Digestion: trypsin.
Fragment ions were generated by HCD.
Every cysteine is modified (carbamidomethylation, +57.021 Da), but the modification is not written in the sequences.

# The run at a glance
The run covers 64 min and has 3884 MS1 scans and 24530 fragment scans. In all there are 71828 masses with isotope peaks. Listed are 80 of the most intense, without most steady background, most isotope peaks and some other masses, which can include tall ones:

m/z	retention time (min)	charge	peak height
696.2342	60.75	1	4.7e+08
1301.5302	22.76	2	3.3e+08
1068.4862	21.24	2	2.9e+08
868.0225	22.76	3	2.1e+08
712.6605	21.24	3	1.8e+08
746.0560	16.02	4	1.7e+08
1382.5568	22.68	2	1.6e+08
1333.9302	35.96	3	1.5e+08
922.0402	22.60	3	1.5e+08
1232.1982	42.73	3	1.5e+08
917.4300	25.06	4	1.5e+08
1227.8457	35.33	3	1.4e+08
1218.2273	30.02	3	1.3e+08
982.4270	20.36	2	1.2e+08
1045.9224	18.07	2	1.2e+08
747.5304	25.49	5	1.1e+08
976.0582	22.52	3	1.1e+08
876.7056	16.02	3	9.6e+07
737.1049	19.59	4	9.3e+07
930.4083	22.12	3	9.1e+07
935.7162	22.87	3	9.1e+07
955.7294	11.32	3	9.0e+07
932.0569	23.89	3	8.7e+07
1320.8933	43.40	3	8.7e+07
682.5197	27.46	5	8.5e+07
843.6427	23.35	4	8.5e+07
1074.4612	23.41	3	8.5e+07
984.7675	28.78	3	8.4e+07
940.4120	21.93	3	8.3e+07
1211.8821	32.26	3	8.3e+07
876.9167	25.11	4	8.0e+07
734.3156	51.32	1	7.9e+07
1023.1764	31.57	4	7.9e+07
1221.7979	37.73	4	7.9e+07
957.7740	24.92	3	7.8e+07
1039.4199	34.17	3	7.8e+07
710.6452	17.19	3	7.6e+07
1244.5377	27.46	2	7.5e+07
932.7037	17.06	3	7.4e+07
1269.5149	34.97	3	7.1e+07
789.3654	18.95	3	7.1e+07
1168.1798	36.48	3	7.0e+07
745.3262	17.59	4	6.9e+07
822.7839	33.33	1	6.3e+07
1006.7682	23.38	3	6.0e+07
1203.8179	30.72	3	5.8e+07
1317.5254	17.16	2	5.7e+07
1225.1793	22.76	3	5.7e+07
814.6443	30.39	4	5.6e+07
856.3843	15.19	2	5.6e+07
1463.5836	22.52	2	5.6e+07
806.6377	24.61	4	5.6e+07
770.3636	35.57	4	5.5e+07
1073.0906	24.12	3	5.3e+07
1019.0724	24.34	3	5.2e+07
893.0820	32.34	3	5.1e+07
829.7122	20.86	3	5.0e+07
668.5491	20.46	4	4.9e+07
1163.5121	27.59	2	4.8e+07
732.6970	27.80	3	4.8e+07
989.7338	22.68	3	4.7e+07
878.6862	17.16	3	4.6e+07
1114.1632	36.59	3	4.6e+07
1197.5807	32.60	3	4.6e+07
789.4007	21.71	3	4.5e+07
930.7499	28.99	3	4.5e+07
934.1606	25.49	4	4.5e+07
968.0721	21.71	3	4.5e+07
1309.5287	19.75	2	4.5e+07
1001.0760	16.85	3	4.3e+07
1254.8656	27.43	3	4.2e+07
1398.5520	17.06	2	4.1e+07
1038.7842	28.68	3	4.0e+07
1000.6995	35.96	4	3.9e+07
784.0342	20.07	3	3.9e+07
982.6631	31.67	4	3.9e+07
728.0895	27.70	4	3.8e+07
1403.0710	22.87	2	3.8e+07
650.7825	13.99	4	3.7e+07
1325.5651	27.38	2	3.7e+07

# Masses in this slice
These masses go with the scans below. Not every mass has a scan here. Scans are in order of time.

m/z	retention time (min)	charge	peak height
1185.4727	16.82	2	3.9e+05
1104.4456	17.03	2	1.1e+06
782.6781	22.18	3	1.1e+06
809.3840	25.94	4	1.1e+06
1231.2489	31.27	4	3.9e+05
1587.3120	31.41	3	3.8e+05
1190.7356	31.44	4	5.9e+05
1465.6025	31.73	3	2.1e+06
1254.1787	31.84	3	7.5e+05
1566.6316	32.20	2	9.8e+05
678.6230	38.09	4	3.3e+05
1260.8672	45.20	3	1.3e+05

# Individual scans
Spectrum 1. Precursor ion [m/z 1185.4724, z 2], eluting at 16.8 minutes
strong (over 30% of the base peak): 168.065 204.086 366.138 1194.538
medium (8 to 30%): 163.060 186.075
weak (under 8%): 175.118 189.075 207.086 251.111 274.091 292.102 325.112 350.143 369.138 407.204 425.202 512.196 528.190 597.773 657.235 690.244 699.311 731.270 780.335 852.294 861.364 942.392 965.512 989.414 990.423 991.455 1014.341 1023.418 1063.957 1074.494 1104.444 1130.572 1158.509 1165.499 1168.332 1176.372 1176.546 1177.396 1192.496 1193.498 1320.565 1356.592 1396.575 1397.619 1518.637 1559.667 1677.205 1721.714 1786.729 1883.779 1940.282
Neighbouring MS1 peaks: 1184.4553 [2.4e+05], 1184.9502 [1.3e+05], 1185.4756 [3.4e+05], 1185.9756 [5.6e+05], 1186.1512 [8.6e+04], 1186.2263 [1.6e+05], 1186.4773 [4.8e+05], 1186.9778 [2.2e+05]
Fragment ions:
| m/z | ion |
|---|---|
| 168.065 | HexNAc-2H2O |
| 175.118 | y1+ |
| 186.075 | HexNAc-H2O |
| 204.086 | HexNAc |
| 366.138 | HexHexNAc |
| 407.204 | y3+ |
| 528.190 | Hex2HexNAc |
| 597.773 | Y1++ |
| 699.311 | Y2++ |
| 780.335 | Y3++ |
| 861.364 | Y4++ |
| 942.392 | Y5++ |
| 991.455 | Y0+ |
| 1194.538 | Y1+ |
| 1397.619 | Y2+ |
| 1559.667 | Y3+ |
| 1721.714 | Y4+ |
| 1883.779 | Y5+ |
Best match: ENNNITMR with an N-glycan of about 1378 Da, composition not settled
Posterior probability: 0.90

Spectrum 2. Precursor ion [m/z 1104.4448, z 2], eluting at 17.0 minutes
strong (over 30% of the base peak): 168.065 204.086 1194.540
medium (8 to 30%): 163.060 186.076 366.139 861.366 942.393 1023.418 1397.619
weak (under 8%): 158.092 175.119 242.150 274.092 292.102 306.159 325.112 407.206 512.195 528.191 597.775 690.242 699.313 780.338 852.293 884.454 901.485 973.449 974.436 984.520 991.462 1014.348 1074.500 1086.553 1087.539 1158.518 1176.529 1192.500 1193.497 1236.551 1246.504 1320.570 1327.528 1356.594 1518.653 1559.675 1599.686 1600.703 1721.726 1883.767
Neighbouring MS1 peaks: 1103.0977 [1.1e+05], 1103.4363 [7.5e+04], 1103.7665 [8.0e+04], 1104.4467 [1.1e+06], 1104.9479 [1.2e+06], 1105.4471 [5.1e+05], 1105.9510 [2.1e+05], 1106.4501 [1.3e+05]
Fragment ions:
| m/z | ion |
|---|---|
| 158.092 | y1-NH3+ |
| 168.065 | HexNAc-2H2O |
| 175.119 | y1+ |
| 186.076 | HexNAc-H2O |
| 204.086 | HexNAc |
| 306.159 | y2+ |
| 366.139 | HexHexNAc |
| 407.206 | y3+ |
| 528.191 | Hex2HexNAc |
| 597.775 | Y1++ |
| 699.313 | Y2++ |
| 780.338 | Y3++ |
| 861.366 | Y4++ |
| 942.393 | Y5++ |
| 991.462 | Y0+ |
| 1194.540 | Y1+ |
| 1397.619 | Y2+ |
| 1559.675 | Y3+ |
| 1721.726 | Y4+ |
| 1883.767 | Y5+ |
Best match: ENNNITMR with an N-glycan of about 1216 Da, composition not settled
Posterior probability: 0.90

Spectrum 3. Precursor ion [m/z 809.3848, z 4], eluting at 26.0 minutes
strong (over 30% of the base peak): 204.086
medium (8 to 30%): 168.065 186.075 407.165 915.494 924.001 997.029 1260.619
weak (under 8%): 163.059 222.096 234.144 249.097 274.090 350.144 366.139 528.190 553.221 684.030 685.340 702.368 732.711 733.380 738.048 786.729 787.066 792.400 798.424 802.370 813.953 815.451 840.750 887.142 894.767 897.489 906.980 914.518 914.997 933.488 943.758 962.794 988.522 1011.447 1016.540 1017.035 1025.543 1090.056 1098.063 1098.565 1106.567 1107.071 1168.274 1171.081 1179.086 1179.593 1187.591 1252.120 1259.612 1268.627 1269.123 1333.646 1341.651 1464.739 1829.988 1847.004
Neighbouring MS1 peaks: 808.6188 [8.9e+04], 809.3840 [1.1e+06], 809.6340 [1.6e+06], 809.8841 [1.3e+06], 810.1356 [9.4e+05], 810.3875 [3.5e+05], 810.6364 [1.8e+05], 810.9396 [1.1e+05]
Fragment ions:
| m/z | ion |
|---|---|
| 168.065 | HexNAc-2H2O |
| 186.075 | HexNAc-H2O |
| 204.086 | HexNAc |
| 234.144 | y2+ |
| 249.097 | b2-NH3+ |
| 366.139 | HexHexNAc |
| 528.190 | Hex2HexNAc |
| 684.030 | Y2+++ |
| 685.340 | b6-NH3+ |
| 702.368 | b6+ |
| 732.711 | Y2+Fuc+++ |
| 738.048 | Y3+++ |
| 798.424 | b7-NH3+ |
| 815.451 | b7+ |
| 897.489 | b8-NH3+ |
| 914.518 | b8+ |
| 924.001 | Y1++ |
| 997.029 | Y1+Fuc++ |
| 1025.543 | Y2++ |
| 1098.565 | Y2+Fuc++ |
| 1106.567 | Y3++ |
| 1107.071 | Y3++ M+1 |
| 1187.591 | Y4++ |
| 1268.627 | Y5++ |
| 1269.123 | Y5++ M+1 |
| 1847.004 | Y1+ |
Best match: QHSVLHLVPINATSK plus an N-glycan near 1591 Da; its composition is open
Posterior probability: 0.90

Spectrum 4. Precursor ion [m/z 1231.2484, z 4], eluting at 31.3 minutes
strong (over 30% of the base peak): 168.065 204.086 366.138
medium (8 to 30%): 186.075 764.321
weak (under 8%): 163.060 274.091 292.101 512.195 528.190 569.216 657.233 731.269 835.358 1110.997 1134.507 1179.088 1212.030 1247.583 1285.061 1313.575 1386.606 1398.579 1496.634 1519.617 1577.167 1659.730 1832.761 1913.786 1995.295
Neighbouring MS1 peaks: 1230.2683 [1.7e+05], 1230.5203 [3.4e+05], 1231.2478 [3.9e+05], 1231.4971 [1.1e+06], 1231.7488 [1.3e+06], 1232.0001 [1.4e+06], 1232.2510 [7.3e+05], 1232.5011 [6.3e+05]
Fragment ions:
| m/z | ion |
|---|---|
| 168.065 | HexNAc-2H2O |
| 186.075 | HexNAc-H2O |
| 204.086 | HexNAc |
| 292.101 | b3-H2O+ |
| 366.138 | HexHexNAc |
| 512.195 | HexHexNAcFuc |
| 528.190 | Hex2HexNAc |
| 764.321 | y7+ |
| 835.358 | y8+ |
| 1134.507 | y11+ |
| 1212.030 | Y1++ |
| 1247.583 | y12+ |
| 1285.061 | Y1+Fuc++ |
| 1313.575 | Y2++ |
| 1386.606 | Y2+Fuc++ |
Best match: GDHNDSYALLGELAPCGSTDK plus an N-glycan near 2702 Da; its composition is open
Posterior probability: 0.90

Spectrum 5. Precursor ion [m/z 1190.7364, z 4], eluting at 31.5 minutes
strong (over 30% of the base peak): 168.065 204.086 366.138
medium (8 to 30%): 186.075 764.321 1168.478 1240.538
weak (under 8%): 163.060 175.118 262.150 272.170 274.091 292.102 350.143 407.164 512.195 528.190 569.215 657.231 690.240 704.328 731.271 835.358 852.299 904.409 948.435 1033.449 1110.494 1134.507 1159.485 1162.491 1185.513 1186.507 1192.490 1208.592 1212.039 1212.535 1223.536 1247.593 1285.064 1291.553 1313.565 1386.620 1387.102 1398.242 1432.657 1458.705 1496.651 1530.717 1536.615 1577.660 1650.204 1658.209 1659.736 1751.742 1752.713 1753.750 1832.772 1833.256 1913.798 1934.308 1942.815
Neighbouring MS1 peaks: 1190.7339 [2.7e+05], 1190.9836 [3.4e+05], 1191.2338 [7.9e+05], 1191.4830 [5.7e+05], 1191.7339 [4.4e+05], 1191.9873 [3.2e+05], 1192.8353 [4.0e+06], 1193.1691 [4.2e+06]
Fragment ions:
| m/z | ion |
|---|---|
| 168.065 | HexNAc-2H2O |
| 186.075 | HexNAc-H2O |
| 204.086 | HexNAc |
| 292.102 | b3-H2O+ |
| 366.138 | HexHexNAc |
| 512.195 | HexHexNAcFuc |
| 528.190 | Hex2HexNAc |
| 764.321 | y7+ |
| 835.358 | y8+ |
| 948.435 | y9+ |
| 1110.494 | Y0++ |
| 1134.507 | y11+ |
| 1212.039 | Y1++ |
| 1212.535 | Y1++ M+1 |
| 1247.593 | y12+ |
| 1285.064 | Y1+Fuc++ |
| 1313.565 | Y2++ |
| 1753.750 | b17-NH3+ |
Best match: GDHNDSYALLGELAPCGSTDK, glycosylated (about 2540 Da of glycan, composition uncertain)
Posterior probability: 0.90

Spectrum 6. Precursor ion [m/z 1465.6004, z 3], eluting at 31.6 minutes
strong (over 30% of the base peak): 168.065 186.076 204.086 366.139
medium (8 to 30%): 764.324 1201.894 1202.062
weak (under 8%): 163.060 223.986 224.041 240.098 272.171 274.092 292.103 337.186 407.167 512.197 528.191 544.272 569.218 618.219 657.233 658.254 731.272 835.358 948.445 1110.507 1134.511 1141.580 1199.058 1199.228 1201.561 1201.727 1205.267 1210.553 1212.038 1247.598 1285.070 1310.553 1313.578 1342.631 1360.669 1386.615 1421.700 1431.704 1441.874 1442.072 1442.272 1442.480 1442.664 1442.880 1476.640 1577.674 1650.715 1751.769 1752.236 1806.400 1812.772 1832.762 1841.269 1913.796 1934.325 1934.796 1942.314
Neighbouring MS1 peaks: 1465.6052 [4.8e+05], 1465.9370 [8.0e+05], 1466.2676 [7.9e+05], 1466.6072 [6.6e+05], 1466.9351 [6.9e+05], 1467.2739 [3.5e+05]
Fragment ions:
| m/z | ion |
|---|---|
| 168.065 | HexNAc-2H2O |
| 186.076 | HexNAc-H2O |
| 204.086 | HexNAc |
| 292.103 | b3-H2O+ |
| 366.139 | HexHexNAc |
| 512.197 | HexHexNAcFuc |
| 528.191 | Hex2HexNAc |
| 618.219 | internal-PCGSTD |
| 764.324 | y7+ |
| 835.358 | y8+ |
| 948.445 | y9+ |
| 1110.507 | Y0++ |
| 1134.511 | y11+ |
| 1212.038 | Y1++ |
| 1247.598 | y12+ |
| 1285.070 | Y1+Fuc++ |
| 1313.578 | Y2++ |
| 1360.669 | y13+ |
| 1386.615 | Y2+Fuc++ |
| 1431.704 | y14+ |
Best match: GDHNDSYALLGELAPCGSTDK plus an N-glycan near 2175 Da; its composition is open
Posterior probability: 0.90

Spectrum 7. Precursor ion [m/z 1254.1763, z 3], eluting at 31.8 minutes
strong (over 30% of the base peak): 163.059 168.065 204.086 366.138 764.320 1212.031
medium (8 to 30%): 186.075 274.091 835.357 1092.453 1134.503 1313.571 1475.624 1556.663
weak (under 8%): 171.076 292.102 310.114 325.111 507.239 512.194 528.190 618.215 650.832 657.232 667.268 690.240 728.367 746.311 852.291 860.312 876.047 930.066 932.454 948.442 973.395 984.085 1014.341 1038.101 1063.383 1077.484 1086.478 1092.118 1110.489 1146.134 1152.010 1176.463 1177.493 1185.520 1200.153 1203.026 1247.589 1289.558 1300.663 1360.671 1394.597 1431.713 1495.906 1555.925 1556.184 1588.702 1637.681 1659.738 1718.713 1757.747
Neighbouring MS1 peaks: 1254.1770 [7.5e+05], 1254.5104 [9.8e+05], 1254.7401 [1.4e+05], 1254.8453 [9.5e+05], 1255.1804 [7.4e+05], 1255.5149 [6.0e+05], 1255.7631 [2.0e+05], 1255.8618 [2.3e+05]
Fragment ions:
| m/z | ion |
|---|---|
| 168.065 | HexNAc-2H2O |
| 186.075 | HexNAc-H2O |
| 204.086 | HexNAc |
| 292.102 | b3-H2O+ |
| 310.114 | b3+ |
| 366.138 | HexHexNAc |
| 507.239 | y5+ |
| 528.190 | Hex2HexNAc |
| 618.215 | internal-PCGSTD |
| 667.268 | y6+ |
| 746.311 | y7-H2O+ |
| 764.320 | y7+ |
| 835.357 | y8+ |
| 860.312 | b8+ |
| 876.047 | Y2+++ |
| 930.066 | Y3+++ |
| 948.442 | y9+ |
| 973.395 | b9+ |
| 984.085 | Y4+++ |
| 1038.101 | Y5+++ |
| 1077.484 | y10+ |
| 1086.478 | b10+ |
| 1110.489 | Y0++ |
| 1134.503 | y11+ |
| 1212.031 | Y1++ |
| 1247.589 | y12+ |
| 1313.571 | Y2++ |
| 1360.671 | y13+ |
| 1394.597 | Y3++ |
| 1431.713 | y14+ |
| 1475.624 | Y4++ |
| 1556.663 | Y5++ |
Best match: GDHNDSYALLGELAPCGSTDK with an N-glycan of about 1541 Da, composition not settled
Posterior probability: 0.90

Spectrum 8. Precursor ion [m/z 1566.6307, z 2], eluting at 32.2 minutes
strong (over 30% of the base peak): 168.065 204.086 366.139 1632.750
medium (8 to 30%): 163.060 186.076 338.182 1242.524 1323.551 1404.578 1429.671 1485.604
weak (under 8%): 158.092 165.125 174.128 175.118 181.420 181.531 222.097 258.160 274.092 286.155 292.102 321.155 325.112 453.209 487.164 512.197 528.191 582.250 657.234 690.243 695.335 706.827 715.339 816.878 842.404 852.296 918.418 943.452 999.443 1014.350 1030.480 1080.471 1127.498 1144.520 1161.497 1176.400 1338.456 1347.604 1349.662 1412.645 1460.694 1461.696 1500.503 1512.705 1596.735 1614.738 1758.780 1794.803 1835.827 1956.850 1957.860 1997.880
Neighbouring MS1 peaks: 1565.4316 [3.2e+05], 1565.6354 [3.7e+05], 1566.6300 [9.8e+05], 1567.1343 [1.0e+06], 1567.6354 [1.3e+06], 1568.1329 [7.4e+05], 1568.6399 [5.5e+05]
Fragment ions:
| m/z | ion |
|---|---|
| 158.092 | y1-NH3+ |
| 168.065 | HexNAc-2H2O |
| 175.118 | y1+ |
| 186.076 | HexNAc-H2O |
| 204.086 | HexNAc |
| 258.160 | a2+ |
| 286.155 | b2+ |
| 321.155 | y2-NH3+ |
| 338.182 | y2+ |
| 366.139 | HexHexNAc |
| 453.209 | y3+ |
| 528.191 | Hex2HexNAc |
| 582.250 | y4+ |
| 695.335 | y5+ |
| 715.339 | Y0++ |
| 816.878 | Y1++ |
| 842.404 | y6+ |
| 918.418 | Y2++ |
| 943.452 | y7+ |
| 999.443 | Y3++ |
| 1030.480 | y8+ |
| 1080.471 | Y4++ |
| 1127.498 | y9-NH3+ |
| 1144.520 | y9+ |
| 1161.497 | Y5++ |
| 1429.671 | Y0+ |
| 1632.750 | Y1+ |
| 1835.827 | Y2+ |
| 1997.880 | Y3+ |
Best match: VWNSTFIEDYR carrying about 1703 Da of N-glycan of unsettled composition
Posterior probability: 0.90

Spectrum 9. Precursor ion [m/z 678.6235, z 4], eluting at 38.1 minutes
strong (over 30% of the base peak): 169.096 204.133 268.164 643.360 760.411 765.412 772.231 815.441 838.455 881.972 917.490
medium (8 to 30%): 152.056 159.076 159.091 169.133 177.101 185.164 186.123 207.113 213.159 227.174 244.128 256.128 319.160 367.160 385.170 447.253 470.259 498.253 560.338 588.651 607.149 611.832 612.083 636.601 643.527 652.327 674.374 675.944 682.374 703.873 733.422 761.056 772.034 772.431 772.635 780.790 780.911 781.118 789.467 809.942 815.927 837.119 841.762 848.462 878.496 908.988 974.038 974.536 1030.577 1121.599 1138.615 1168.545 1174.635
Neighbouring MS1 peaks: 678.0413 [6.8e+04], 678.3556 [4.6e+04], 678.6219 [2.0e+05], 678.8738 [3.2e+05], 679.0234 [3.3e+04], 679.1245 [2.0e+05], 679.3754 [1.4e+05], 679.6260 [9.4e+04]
Fragment ions:
| m/z | ion |
|---|---|
| 159.076 | internal-AS |
| 169.096 | b2+ |
| 185.164 | internal-VL-CO |
| 186.123 | y2-H2O+ |
| 204.133 | y2+ |
| 213.159 | internal-VL |
| 227.174 | internal-LL |
| 244.128 | internal-KD |
| 256.128 | internal-PAS |
| 268.164 | b3+ |
| 319.160 | y3+ |
| 385.170 | internal-PASE |
| 447.253 | y4+ |
| 498.253 | internal-PASEL |
| 560.338 | y5+ |
| 611.832 | y23++++ |
| 612.083 | y23++++ M+1 |
| 636.601 | y24++++ |
| 652.327 | b7+ |
| 703.873 | y12++ |
| 760.411 | y13++ |
| 765.412 | b8+ |
| 809.942 | y14++ |
| 815.441 | y23+++ |
| 838.455 | y15++ |
| 848.462 | y24+++ |
| 878.496 | b9+ |
| 881.972 | y16++ |
| 917.490 | y17++ |
| 974.038 | y18++ |
| 974.536 | y18++ M+1 |
| 1030.577 | y19++ |
| 1138.615 | y21++ |
| 1174.635 | b13-H2O+ |
Best match: APVPASELLASGVLSRAQFEQLKDGK
Posterior probability: 0.99

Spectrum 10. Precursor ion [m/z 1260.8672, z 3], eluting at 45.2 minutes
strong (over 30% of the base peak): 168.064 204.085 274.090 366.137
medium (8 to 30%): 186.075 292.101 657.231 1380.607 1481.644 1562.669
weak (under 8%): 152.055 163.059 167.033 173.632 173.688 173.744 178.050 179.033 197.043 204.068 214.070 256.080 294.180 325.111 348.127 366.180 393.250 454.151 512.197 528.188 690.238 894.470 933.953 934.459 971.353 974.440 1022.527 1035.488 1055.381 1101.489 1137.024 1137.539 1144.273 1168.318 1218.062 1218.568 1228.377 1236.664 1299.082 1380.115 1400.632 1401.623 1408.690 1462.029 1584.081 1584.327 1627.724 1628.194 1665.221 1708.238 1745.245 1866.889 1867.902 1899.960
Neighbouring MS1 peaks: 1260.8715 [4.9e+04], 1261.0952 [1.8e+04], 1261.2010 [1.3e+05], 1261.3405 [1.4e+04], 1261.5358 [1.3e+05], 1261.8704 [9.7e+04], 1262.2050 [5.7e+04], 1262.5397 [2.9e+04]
Fragment ions:
| m/z | ion |
|---|---|
| 168.064 | HexNAc-2H2O |
| 186.075 | HexNAc-H2O |
| 204.085 | HexNAc |
| 274.090 | NeuAc-H2O |
| 292.101 | NeuAc |
| 294.180 | y2+ |
| 366.137 | HexHexNAc |
| 393.250 | y3+ |
| 528.188 | Hex2HexNAc |
| 657.231 | HexHexNAcNeuAc |
| 894.470 | y7+ |
| 933.953 | Y0++ |
| 934.459 | Y0++ M+1 |
| 1022.527 | y8+ |
| 1035.488 | Y1++ |
| 1101.489 | b10+ |
| 1137.024 | Y2++ |
| 1218.062 | Y3++ |
| 1218.568 | Y3++ M+1 |
| 1236.664 | y10+ |
| 1299.082 | Y4++ |
| 1380.115 | Y5++ |
| 1380.607 | Y5++ M+1 |
| 1866.889 | Y0+ |
| 1867.902 | Y0+ M+1 |
Best match: LGACNDTLQQLMEVFK plus an N-glycan near 1914 Da; its composition is open
Posterior probability: 0.90

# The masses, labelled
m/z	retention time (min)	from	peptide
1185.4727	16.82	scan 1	ENNNITMR, glycosylated (about 1378 Da of glycan, composition uncertain)
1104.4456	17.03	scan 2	ENNNITMR plus an N-glycan near 1216 Da; its composition is open
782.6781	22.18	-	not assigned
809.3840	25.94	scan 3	QHSVLHLVPINATSK carrying about 1591 Da of N-glycan of unsettled composition
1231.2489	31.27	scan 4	GDHNDSYALLGELAPCGSTDK, glycosylated (about 2702 Da of glycan, composition uncertain)
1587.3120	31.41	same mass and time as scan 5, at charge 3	GDHNDSYALLGELAPCGSTDK, glycosylated (about 2540 Da of glycan, composition uncertain)
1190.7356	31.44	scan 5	GDHNDSYALLGELAPCGSTDK plus an N-glycan near 2540 Da; its composition is open
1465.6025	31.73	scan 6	GDHNDSYALLGELAPCGSTDK, glycosylated (about 2175 Da of glycan, composition uncertain)
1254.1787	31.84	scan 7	GDHNDSYALLGELAPCGSTDK plus an N-glycan near 1541 Da; its composition is open
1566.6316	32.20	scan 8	VWNSTFIEDYR, glycosylated (about 1703 Da of glycan, composition uncertain)
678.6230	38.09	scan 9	APVPASELLASGVLSRAQFEQLKDGK
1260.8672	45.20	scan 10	LGACNDTLQQLMEVFK plus an N-glycan near 1914 Da; its composition is open